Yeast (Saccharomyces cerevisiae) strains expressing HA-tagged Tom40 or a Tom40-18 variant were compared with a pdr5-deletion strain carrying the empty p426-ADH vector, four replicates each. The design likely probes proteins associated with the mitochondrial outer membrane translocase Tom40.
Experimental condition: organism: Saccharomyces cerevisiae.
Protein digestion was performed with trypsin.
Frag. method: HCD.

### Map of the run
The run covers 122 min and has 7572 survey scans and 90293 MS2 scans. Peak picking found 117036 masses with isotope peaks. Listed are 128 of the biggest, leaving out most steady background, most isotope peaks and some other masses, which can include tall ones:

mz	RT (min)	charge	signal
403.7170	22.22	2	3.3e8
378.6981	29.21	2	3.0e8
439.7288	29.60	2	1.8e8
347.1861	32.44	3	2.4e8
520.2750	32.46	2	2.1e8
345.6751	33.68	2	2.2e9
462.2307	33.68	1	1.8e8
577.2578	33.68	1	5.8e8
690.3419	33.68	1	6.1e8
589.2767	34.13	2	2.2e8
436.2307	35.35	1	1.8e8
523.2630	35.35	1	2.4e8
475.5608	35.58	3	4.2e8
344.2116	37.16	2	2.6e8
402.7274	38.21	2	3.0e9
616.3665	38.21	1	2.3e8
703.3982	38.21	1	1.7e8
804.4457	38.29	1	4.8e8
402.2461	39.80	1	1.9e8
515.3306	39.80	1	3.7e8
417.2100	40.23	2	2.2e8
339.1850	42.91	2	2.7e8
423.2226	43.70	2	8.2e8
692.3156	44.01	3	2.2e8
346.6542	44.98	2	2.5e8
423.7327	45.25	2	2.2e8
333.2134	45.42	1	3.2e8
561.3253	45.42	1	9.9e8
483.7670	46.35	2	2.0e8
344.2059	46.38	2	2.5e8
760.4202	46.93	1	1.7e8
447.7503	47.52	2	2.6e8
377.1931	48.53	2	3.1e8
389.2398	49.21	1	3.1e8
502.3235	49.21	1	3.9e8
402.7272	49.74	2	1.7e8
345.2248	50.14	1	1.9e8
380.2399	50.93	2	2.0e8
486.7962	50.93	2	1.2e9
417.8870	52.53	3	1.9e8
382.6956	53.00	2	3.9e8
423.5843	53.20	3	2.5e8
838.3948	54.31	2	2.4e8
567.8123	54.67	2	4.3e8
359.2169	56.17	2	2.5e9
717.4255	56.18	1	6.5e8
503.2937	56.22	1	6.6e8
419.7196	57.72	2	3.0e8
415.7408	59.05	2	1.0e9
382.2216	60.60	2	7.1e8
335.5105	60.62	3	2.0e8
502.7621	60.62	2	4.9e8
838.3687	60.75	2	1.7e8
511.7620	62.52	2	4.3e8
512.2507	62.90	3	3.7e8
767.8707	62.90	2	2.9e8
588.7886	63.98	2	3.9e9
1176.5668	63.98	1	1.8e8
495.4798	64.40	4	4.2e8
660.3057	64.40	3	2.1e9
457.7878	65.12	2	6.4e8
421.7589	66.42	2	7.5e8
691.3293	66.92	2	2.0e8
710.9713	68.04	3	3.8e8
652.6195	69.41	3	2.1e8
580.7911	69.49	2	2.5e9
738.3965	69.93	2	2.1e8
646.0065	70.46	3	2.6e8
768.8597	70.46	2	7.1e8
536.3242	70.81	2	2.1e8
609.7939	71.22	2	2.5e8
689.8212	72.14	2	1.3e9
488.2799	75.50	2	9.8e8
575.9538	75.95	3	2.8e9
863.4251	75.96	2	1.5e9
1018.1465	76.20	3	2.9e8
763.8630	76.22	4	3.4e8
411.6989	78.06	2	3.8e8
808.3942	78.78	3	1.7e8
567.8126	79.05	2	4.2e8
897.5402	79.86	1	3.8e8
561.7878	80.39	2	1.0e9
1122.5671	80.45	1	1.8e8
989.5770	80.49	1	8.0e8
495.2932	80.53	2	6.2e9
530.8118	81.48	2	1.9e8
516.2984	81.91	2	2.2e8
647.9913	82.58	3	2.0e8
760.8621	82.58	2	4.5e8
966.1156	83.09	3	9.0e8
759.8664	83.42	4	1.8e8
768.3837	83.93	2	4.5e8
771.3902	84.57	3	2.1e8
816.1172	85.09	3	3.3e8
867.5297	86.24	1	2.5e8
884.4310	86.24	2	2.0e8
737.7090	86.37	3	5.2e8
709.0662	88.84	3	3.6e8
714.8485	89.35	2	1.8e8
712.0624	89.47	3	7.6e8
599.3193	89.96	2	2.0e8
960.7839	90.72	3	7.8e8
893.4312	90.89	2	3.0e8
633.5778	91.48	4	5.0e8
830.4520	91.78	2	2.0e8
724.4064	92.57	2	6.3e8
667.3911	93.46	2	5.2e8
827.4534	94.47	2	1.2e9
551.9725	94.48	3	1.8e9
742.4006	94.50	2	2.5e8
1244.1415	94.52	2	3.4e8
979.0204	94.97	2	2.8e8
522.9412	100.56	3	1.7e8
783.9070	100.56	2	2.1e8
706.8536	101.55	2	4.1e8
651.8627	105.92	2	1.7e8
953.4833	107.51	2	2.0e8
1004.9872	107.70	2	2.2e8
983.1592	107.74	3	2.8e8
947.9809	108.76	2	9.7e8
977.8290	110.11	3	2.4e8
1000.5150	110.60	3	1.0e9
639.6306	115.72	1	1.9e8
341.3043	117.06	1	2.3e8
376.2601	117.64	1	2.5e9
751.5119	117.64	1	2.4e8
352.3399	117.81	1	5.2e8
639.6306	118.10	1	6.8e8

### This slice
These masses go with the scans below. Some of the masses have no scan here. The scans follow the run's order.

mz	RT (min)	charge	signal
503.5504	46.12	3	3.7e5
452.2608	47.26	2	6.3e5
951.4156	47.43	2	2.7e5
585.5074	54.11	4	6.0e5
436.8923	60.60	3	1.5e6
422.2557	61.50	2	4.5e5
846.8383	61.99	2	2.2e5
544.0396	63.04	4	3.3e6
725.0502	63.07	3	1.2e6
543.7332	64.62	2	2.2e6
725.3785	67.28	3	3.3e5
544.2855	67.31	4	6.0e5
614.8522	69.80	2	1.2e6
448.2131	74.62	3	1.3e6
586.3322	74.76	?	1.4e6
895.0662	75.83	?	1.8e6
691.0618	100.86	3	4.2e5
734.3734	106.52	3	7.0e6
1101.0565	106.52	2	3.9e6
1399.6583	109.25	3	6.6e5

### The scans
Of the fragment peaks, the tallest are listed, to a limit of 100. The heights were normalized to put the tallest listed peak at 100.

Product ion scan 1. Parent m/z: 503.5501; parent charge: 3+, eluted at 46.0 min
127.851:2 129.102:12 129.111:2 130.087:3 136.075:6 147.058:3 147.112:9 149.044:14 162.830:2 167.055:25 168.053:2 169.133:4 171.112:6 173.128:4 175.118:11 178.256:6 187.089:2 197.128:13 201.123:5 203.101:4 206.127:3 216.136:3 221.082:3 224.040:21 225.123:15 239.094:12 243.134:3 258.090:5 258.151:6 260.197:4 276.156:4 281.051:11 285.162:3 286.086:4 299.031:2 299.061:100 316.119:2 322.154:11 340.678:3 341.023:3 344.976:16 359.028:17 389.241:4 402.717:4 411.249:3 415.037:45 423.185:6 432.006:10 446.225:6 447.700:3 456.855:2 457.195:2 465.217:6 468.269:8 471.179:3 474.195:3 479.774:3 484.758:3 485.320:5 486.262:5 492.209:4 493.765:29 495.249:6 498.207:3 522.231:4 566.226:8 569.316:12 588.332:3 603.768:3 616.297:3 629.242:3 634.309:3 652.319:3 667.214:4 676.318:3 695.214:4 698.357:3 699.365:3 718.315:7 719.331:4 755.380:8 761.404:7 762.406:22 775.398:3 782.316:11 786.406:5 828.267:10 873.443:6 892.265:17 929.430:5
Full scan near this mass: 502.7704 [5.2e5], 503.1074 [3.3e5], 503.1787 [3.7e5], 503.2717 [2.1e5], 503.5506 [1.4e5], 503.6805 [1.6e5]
Match: QC[+71.0371]YNC[+71.0371]GETGHVR
Chance of being right: 0.90
Ions assigned: y5 569.316; y1 175.118; y7 755.380; y4 468.269; imm Y 136.075; y8++ 465.217; y8 929.430; b2-NH3 286.086; y5-H2O++ 276.156; y9++ 522.231; y3 411.249; y6 698.357; y10++ 603.768; y3++ 206.127; y5++ 285.162; y6-H2O++ 340.678

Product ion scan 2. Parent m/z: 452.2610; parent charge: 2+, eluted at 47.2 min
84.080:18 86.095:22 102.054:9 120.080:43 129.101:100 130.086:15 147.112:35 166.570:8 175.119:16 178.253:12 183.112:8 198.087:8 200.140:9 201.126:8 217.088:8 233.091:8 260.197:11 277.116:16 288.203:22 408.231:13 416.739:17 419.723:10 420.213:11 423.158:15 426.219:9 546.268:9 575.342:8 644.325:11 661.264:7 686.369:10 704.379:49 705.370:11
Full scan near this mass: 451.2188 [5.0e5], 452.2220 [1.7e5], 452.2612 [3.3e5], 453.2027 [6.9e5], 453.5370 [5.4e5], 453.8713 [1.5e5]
Match: AKEDSLIK
Chance of being right: 0.90
Ions assigned: y1-H2O 129.101; y6 704.379; y1 147.112; imm L/I 86.095; imm K-NH3 84.080; y7++ 416.739; y1-NH3 130.086; y7-NH3++ 408.231; y2 260.197; b6 644.325; y6-H2O 686.369; b2 200.140; imm E 102.054; y5 575.342; b2-NH3 183.112

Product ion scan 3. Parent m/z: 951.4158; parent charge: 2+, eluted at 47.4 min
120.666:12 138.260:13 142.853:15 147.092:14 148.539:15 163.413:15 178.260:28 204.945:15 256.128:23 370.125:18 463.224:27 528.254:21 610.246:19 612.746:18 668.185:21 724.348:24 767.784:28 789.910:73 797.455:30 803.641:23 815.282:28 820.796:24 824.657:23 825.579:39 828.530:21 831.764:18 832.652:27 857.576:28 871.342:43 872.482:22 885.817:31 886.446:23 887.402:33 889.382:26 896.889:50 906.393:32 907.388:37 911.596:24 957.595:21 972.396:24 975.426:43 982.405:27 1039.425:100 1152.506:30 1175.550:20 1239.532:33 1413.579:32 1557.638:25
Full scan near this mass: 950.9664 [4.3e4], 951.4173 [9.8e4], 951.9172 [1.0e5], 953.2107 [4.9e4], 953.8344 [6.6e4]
Match: SSVAGSSSSLGGSNNM[Oxidation]SSNR
Chance of being right: 0.90
Ions assigned: y10 1039.425; y12 1239.532; y14 1413.579; y11 1152.506; y4 463.224; y9 982.405; y16 1557.638; b3-H2O 256.128

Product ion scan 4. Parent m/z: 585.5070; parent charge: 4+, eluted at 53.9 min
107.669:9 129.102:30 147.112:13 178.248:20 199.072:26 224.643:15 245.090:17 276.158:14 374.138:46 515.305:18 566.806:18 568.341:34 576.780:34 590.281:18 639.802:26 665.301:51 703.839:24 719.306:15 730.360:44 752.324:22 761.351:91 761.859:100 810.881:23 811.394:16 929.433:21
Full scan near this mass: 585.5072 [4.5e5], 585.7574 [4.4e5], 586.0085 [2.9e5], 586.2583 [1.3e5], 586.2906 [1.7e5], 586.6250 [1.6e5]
Match: unknown

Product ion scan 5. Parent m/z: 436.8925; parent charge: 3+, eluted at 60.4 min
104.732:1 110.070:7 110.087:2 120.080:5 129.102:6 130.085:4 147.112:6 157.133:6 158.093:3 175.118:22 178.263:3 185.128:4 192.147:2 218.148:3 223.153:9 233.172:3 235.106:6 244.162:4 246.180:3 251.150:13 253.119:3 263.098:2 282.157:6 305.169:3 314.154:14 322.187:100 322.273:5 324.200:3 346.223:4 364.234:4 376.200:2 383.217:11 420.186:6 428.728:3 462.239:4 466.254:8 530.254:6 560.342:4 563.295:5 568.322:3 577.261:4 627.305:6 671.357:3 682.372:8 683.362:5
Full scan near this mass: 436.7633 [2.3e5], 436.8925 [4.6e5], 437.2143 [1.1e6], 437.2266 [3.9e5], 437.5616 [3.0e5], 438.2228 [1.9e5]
Match: HLIFGNPM[Oxidation]AHR
Chance of being right: 0.99
Ions assigned: y1 175.118; y5++ 314.154; b2 251.150; y3 383.217; a2 223.153; b6 682.372; y4-CH4SO 466.254; imm H 110.070; y5 627.305; y5-CH4SO++ 282.157; y4 530.254; imm F 120.080; b3-H2O 346.223; b3 364.234; y1-NH3 158.093; b5 568.322

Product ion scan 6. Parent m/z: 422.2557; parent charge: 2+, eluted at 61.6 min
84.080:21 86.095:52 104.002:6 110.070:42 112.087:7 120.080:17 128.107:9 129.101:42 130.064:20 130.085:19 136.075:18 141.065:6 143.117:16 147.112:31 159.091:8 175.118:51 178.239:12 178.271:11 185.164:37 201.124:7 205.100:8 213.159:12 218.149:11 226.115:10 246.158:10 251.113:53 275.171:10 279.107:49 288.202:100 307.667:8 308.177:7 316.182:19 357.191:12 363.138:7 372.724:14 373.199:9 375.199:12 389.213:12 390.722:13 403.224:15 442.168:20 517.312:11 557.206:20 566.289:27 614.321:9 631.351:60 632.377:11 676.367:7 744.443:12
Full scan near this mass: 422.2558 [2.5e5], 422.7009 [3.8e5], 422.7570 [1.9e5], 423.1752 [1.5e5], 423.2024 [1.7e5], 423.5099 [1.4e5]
Match: VLNKNQK
Chance of being right: 0.99
Ions assigned: y5 631.351; imm L/I 86.095; y1-H2O 129.101; a2 185.164; y1 147.112; imm K-NH3 84.080; y1-NH3 130.085; y5++ 316.182; y6++ 372.724; y3 389.213; y6 744.443; b2 213.159; int(NKN) 357.191; y4 517.312; y2 275.171; y5-NH3 614.321; y5-NH3++ 307.667

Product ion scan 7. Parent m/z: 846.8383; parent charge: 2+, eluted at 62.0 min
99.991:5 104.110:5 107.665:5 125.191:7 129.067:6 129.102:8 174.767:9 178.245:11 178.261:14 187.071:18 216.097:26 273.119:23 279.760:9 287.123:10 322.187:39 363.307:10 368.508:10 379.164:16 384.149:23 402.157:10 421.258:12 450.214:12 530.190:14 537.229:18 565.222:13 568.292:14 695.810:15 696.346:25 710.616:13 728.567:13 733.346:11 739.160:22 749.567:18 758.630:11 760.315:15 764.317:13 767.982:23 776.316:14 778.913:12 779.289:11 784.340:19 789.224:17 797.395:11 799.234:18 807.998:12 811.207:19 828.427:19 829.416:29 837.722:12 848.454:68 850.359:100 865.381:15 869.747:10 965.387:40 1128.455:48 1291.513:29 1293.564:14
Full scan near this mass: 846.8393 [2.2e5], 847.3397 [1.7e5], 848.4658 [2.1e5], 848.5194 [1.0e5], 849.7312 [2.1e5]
Match: ADSQYYDPC[+71.0371]EESSK
Chance of being right: 0.90
Ions assigned: y7 850.359; y9 1128.455; y8 965.387; y10 1291.513; b4-H2O 384.149; a5 537.229; b2 187.071; int(PC[+71.0371]EE) 530.190; b5 565.222; y4 450.214; b4 402.157; y1-H2O 129.102

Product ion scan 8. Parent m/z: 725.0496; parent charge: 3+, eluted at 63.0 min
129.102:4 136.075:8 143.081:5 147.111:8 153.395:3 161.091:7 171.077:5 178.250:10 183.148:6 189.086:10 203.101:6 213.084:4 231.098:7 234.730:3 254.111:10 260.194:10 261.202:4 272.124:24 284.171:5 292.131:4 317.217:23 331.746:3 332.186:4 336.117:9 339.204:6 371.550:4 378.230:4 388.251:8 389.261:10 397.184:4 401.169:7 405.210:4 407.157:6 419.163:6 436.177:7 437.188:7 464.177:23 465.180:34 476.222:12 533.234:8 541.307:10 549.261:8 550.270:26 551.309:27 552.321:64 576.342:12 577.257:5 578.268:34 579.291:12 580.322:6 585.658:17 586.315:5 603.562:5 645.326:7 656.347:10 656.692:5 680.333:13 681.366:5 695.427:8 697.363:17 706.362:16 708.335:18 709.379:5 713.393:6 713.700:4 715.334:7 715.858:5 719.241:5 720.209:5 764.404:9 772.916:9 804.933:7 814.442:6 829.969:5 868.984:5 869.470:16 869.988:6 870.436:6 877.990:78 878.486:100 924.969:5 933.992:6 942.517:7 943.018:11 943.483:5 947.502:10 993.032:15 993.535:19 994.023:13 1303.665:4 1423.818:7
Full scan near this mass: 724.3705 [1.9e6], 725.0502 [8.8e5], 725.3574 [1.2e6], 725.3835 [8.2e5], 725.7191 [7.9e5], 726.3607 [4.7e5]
Match: STTEPIQLNNKHDLHLGQK
Chance of being right: 0.90
Ions assigned: y15++ 13C 878.486; y15++ 877.990; b3-H2O 272.124; y17++ 13C 993.535; y15-NH3++ 869.470; y17++ 993.032; y16++ 13C 943.018; b2 189.086; y8 947.502; y13++ 772.916; y13-NH3++ 764.404; y1 147.111; y6 695.427; y16++ 942.517; b4-H2O 401.169; a2 161.091; int(PIQ) 339.204; y16-NH3++ 933.992; y15-H2O++ 868.984; b2-H2O 171.077; y10-H2O++ 586.315; y11 1303.665; y1-H2O 129.102

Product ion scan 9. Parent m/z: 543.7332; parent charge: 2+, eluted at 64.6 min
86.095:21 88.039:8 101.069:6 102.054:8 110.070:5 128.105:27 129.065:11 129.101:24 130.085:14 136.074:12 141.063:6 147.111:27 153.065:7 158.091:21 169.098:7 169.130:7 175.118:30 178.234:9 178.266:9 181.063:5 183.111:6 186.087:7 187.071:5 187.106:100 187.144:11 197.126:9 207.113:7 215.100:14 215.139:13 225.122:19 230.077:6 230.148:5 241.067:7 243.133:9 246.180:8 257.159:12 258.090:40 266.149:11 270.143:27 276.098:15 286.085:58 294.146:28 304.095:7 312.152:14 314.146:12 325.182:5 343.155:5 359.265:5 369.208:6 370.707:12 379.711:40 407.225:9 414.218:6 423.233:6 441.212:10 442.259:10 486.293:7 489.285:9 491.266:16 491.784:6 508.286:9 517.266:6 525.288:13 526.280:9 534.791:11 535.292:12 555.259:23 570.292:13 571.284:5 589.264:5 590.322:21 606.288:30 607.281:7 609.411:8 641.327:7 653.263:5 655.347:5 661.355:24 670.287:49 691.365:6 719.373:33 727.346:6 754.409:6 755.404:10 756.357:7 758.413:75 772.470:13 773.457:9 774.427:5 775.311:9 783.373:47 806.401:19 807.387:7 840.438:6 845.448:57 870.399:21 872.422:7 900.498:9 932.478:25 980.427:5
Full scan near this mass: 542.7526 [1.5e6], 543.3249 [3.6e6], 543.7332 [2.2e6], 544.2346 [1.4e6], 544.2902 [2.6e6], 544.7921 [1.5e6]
Match: EC[+71.0371]LDNFM[+15.9949]K
Chance of being right: 0.90
Ions assigned: b2-H2O 286.085; y5 670.287; y6 783.373; y6-CH4SO 719.373; y5-CH4SO 606.288; y2 294.146; y1 147.111; y1-H2O 129.101; y4 555.259; imm L/I 86.095; a2 276.098; y1-NH3 130.085; y3 441.212; b6-H2O 775.311; imm D 88.039; a1 102.054; b2 304.095; y2-CH4SO 230.148; y5-NH3 653.263
Probable second peptide in the scan: NAQYHLLVK (2+), giving b2 186.087; y2 246.180; b3 314.146; y3 359.265; b6 727.346; y6 772.470; b7 840.438

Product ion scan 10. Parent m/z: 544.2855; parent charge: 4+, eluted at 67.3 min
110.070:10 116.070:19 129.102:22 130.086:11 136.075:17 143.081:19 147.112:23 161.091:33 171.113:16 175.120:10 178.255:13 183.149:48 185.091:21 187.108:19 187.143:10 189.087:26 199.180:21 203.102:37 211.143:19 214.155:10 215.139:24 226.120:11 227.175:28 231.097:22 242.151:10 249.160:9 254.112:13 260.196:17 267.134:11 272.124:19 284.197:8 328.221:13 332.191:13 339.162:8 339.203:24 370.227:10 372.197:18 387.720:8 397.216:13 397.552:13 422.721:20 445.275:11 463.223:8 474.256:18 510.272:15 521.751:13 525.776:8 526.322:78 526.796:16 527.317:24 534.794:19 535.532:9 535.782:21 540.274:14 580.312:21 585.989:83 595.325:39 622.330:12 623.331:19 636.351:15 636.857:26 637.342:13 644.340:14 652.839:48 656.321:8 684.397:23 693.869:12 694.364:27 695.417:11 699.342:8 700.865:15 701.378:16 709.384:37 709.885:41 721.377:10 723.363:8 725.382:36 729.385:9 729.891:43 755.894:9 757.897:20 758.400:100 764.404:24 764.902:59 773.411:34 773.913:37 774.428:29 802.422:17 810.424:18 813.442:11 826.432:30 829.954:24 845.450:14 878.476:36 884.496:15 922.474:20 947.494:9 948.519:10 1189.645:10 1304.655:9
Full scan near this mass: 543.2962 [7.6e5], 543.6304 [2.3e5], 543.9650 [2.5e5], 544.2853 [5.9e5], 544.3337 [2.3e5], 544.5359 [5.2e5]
Relative to scan 8, this peptide measures about 0.99 Da heavier. Recurring here: that scan's b2, y1, y6 and y8. Shifted by that mass, divided by the ion's charge: scan 8's y11 to 1304.655, y13++ to 773.411, y15++ to 878.476.
Match: STTEPIQLN[Deamidated]NKHDLHLGQK
Chance of being right: 0.95
Ions assigned: y15+++ 585.989; y13-NH3++ 764.902; y11++ 652.839; y12++ 13C 709.885; y10++ 595.325; y12++ 709.384; y13++ 13C 773.913; parent+++ 725.382; y15++ 878.476; y13++ 773.411; a2 161.091; b2 189.087; int(PIQ) 339.203; y13-H2O++ 764.404; y14++ 829.954; y1 147.112; y1-H2O 129.102; b3-H2O 272.124; y8++ 474.256; y12-NH3++ 700.865; y10+++ 13C 397.552; y3 332.191; y10+++ 397.216; y1-NH3 130.086; y6 695.417; y4 445.275; y10 1189.645; imm H 110.070; y11 1304.655; y8 947.494

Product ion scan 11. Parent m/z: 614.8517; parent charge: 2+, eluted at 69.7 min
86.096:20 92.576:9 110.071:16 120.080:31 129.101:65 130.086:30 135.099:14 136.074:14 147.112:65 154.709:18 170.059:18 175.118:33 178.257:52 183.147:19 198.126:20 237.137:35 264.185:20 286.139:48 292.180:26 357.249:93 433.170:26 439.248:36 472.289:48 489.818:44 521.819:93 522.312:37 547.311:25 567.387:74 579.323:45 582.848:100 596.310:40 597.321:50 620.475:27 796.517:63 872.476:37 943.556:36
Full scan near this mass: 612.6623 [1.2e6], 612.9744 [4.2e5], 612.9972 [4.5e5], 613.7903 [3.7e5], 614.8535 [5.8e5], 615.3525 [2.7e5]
Match: ADVM[Oxidation]TKPLPIK
Chance of being right: 0.99
Ions assigned: parent-CH4SO++ 582.848; y9++ 521.819; y3 357.249; y5 567.387; y1-H2O 129.101; y1 147.112; y7 796.517; b3 286.139; y8++ 472.289; y10++ 579.323; y9-CH4SO++ 489.818; y8 943.556; y1-NH3 130.086; b4 433.170; imm L/I 86.096

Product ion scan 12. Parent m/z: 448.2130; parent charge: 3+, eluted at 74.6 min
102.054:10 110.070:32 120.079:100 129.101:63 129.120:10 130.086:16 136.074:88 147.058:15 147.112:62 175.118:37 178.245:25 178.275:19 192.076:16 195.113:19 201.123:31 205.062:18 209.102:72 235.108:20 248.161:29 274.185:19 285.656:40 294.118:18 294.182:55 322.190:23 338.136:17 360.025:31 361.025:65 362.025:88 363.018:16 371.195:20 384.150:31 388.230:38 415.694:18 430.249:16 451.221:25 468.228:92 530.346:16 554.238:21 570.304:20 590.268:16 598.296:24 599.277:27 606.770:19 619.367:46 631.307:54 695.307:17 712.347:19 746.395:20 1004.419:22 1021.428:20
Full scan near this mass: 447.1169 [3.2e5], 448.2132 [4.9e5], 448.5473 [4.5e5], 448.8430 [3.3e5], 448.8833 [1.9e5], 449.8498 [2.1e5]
Match: LAHEFNYC[+71.0371]FK
Chance of being right: 0.90
Ions assigned: imm F 120.079; y3 468.228; imm Y 136.074; y1-H2O 129.101; y1 147.112; y2 294.182; imm H 110.070; b5 598.296; b3 322.190; y7-NH3 1004.419; a5 570.304; y7 1021.428; y9-NH3++ 606.770; b6 712.347; b6-NH3 695.307; y1-NH3 130.086; imm E 102.054

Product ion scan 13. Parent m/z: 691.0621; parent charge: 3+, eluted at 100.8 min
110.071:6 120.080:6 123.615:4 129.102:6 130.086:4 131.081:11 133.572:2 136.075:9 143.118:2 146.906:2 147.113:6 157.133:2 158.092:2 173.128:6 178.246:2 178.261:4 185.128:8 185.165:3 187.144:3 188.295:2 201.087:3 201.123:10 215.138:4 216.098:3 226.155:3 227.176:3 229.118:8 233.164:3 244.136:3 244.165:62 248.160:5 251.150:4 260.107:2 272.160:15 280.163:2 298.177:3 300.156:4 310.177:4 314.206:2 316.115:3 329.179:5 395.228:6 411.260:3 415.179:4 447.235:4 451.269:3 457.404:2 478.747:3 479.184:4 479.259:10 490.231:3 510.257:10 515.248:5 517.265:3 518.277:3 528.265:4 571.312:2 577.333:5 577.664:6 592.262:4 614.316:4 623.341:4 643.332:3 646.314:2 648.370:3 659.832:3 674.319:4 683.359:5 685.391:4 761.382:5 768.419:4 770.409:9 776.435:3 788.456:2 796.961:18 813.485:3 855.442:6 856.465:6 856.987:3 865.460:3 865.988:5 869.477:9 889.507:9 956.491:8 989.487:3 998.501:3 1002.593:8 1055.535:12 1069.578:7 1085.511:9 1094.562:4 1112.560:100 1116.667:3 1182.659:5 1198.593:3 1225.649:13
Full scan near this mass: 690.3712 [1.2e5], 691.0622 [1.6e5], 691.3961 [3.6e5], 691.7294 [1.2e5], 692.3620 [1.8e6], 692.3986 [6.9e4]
Match: DLIHPSILLLTSHLAHYK
Chance of being right: 0.99
Ions assigned: y14++ 796.961; a2 201.123; b4 479.259; b8 889.507; imm Y 136.075; y8 956.491; b9 1002.593; b2 229.118; y9 1069.578; y7 855.442; y1 147.113; imm H 110.071; y1-H2O 129.102; y10 1182.659; y6 768.419; y3 447.235; parent-NH3+++ 685.391; y2 310.177; y1-NH3 130.086; y4 518.277; b7 776.435; y15-NH3++ 856.987; y11++ 648.370; int(PSI) 298.177; a4 451.269; int(PSIL) 411.260; y8++ 478.747; y14-NH3++ 788.456; int(PSI-H2O) 280.163; a3 314.206

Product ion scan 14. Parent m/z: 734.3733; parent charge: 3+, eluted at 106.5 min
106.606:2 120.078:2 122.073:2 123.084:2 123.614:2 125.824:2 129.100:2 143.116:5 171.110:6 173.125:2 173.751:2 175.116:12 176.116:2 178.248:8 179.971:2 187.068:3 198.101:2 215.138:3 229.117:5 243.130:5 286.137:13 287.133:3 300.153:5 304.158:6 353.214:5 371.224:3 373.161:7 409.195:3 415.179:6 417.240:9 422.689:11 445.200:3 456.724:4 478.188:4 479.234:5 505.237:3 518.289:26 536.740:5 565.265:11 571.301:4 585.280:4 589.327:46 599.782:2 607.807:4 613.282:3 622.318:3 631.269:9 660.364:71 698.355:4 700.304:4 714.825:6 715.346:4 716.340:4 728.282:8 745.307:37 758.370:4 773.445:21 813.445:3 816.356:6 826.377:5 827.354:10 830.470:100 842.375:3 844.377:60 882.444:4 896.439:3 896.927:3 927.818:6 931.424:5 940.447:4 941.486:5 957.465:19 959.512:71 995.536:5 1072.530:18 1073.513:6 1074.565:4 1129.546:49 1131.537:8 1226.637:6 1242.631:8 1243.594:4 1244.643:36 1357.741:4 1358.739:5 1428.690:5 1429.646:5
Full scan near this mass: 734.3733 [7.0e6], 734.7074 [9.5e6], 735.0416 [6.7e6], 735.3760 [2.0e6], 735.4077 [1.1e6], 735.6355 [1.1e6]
Match: SGDKGDANVIDGLEGLAATIER
Chance of being right: 0.99
Ions assigned: y8 830.470; y6 660.364; y9 959.512; b9 844.377; y5 589.327; b8 745.307; y12 1244.643; y4 518.289; y7 773.445; b10 957.465; int(IDG) 286.137; y1 175.116; b12++ 565.265; b9++ 422.689; b9-NH3 827.354; b7 631.269; y3 417.240; b8-NH3 728.282; b8++ 373.161; y2 304.158; int(DGLE) 415.179; int(GL) 171.110; y12-H2O 1226.637; b15++ 714.825; y9-H2O 941.486; int(ID) 229.117; int(LE) 243.130; b11++ 536.740; b10++ 479.234; int(GLE) 300.153; b9-H2O 826.377; int(GL-CO) 143.116; y13 13C 1358.739; y13 1357.741; b10-NH3 940.447; y2-NH3 287.133; b13-NH3++ 613.282; b5 445.200; y8-NH3 813.445; int(TI) 215.138; int(DA) 187.068

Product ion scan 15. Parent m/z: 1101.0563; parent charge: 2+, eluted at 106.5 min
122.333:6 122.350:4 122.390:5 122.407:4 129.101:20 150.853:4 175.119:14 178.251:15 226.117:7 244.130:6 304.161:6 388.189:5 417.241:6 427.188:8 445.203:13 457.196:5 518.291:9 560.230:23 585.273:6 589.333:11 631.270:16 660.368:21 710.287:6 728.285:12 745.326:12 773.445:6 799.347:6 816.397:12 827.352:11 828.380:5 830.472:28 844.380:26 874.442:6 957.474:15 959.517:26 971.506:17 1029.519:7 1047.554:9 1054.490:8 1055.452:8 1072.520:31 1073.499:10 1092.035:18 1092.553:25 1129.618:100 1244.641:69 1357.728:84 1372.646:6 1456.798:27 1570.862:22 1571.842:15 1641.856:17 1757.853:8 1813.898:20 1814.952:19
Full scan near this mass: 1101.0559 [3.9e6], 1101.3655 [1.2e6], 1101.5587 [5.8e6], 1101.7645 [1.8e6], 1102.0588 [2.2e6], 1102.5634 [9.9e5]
The same neutral mass as scan 14, at another charge and at about the same time. Recurring here: that scan's y4, y5, y6, y7, y8, y9, y12 and y13.
Match: SGDKGDANVIDGLEGLAATIER
Chance of being right: 0.99
Ions assigned: y11 1129.618; y13 1357.728; y12 1244.641; y8 830.472; y14 1456.798; y9 959.517; b9 844.380; parent-NH3++ 1092.553; b6 560.230; y15 1570.862; y6 660.368; y18 1813.898; parent-H2O++ 1092.035; y16 1641.856; y19++ 971.506; b7 631.270; b10 957.474; y1 175.119; b5 445.203; b8 745.326; b8-NH3 728.285; b9-NH3 827.352; y5 589.333; y4 518.291; b11-NH3 1055.452; b5-H2O 427.188; b11-H2O 1054.490; y3 417.241; y7 773.445; y2 304.161; int(DK) 244.130; b4 388.189

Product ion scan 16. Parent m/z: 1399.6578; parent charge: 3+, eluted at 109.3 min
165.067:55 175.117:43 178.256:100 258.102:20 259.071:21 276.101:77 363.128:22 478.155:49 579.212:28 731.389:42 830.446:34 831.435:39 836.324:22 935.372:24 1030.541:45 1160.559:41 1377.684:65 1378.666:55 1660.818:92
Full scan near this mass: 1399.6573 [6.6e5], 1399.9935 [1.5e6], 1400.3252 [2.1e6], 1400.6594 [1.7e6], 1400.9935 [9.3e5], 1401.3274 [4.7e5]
Match: M[Oxidation]QSDTQEVNDITTLATLHYNGSTPADAFEAEVTNILDR
Chance of being right: 0.90
Ions assigned: y15 1660.818; b2 276.101; y12 1377.684; b4 478.155; y9 1030.541; y1 175.117; y6 731.389; y21++ 1160.559; b5 579.212; b8 935.372; b3 363.128; b7 836.324; b2-NH3 259.071

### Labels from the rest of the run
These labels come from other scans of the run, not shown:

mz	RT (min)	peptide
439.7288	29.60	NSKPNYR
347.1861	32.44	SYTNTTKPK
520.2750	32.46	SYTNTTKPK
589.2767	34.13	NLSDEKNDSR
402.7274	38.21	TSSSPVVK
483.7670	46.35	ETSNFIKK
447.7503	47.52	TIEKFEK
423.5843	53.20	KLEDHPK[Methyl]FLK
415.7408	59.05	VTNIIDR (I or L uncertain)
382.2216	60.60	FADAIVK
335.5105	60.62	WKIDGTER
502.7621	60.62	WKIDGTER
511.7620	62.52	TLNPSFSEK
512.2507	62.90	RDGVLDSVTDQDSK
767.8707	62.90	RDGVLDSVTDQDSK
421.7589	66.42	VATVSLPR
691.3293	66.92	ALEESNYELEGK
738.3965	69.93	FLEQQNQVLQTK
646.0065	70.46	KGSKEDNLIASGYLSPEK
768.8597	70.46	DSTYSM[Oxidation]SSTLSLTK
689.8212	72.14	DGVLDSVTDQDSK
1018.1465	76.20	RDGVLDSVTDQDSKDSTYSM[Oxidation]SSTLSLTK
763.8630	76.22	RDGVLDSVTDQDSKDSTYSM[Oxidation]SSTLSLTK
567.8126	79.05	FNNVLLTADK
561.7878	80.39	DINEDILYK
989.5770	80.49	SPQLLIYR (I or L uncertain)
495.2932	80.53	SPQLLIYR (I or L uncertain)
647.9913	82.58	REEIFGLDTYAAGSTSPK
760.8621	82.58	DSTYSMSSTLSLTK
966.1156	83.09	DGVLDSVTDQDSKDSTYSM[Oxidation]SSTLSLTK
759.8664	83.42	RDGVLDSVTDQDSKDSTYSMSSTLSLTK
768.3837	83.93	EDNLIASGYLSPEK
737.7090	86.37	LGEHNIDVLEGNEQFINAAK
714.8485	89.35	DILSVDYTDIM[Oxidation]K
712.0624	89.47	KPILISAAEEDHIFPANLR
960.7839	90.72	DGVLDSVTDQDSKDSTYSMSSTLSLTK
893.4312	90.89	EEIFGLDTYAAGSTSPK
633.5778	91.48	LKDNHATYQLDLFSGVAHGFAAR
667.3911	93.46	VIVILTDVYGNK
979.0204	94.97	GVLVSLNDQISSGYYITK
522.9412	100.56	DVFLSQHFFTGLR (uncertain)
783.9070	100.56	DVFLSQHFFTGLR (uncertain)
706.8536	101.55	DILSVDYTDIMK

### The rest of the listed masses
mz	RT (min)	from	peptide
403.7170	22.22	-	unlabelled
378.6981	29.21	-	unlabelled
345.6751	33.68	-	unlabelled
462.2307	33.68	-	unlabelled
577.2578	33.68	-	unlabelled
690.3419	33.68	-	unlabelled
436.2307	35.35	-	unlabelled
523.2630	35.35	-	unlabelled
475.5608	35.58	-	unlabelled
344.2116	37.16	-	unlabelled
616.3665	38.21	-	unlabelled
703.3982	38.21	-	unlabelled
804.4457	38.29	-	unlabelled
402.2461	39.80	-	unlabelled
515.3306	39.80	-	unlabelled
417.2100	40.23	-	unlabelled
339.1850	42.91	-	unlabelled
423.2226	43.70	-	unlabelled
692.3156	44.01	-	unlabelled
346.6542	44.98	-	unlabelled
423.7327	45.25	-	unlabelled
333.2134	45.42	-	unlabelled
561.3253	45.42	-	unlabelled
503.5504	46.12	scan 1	QC[+71.0371]YNC[+71.0371]GETGHVR
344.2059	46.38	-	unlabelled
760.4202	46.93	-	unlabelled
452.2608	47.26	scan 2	AKEDSLIK
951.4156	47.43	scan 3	SSVAGSSSSLGGSNNM[Oxidation]SSNR
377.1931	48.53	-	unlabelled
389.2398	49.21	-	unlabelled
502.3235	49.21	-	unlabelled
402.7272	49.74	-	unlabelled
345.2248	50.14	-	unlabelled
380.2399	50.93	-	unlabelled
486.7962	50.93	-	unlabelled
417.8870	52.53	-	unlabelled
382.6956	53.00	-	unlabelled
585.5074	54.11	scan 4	unlabelled
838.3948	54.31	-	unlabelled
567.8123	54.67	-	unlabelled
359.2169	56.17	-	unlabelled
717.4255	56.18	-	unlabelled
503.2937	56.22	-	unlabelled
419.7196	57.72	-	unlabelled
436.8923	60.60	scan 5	HLIFGNPM[Oxidation]AHR
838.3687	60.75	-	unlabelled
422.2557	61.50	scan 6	VLNKNQK
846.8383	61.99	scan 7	ADSQYYDPC[+71.0371]EESSK
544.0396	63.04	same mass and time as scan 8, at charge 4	STTEPIQLNNKHDLHLGQK
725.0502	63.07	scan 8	STTEPIQLNNKHDLHLGQK
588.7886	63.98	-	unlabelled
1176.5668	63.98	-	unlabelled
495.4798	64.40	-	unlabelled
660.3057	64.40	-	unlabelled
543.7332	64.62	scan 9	EC[+71.0371]LDNFM[+15.9949]K
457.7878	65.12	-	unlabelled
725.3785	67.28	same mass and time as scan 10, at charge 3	STTEPIQLN[Deamidated]NKHDLHLGQK
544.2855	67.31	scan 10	STTEPIQLN[Deamidated]NKHDLHLGQK
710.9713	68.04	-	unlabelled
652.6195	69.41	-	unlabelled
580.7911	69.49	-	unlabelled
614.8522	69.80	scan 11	ADVM[Oxidation]TKPLPIK
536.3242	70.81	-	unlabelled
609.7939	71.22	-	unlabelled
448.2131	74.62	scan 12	LAHEFNYC[+71.0371]FK
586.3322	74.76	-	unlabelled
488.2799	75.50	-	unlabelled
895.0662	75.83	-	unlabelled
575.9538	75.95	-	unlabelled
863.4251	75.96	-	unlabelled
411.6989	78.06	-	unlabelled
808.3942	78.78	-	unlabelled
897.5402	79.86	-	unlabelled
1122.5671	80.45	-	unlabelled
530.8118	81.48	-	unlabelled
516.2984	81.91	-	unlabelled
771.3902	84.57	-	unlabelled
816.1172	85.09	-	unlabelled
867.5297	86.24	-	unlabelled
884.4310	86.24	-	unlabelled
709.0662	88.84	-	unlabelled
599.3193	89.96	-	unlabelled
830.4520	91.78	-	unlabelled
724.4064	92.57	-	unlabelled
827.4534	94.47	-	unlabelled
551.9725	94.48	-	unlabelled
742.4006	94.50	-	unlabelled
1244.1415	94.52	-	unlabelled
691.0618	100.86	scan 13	DLIHPSILLLTSHLAHYK
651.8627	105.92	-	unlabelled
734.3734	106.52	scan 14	SGDKGDANVIDGLEGLAATIER
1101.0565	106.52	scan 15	SGDKGDANVIDGLEGLAATIER
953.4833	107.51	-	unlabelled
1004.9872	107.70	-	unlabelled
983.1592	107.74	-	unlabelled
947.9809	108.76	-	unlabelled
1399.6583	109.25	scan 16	M[Oxidation]QSDTQEVNDITTLATLHYNGSTPADAFEAEVTNILDR
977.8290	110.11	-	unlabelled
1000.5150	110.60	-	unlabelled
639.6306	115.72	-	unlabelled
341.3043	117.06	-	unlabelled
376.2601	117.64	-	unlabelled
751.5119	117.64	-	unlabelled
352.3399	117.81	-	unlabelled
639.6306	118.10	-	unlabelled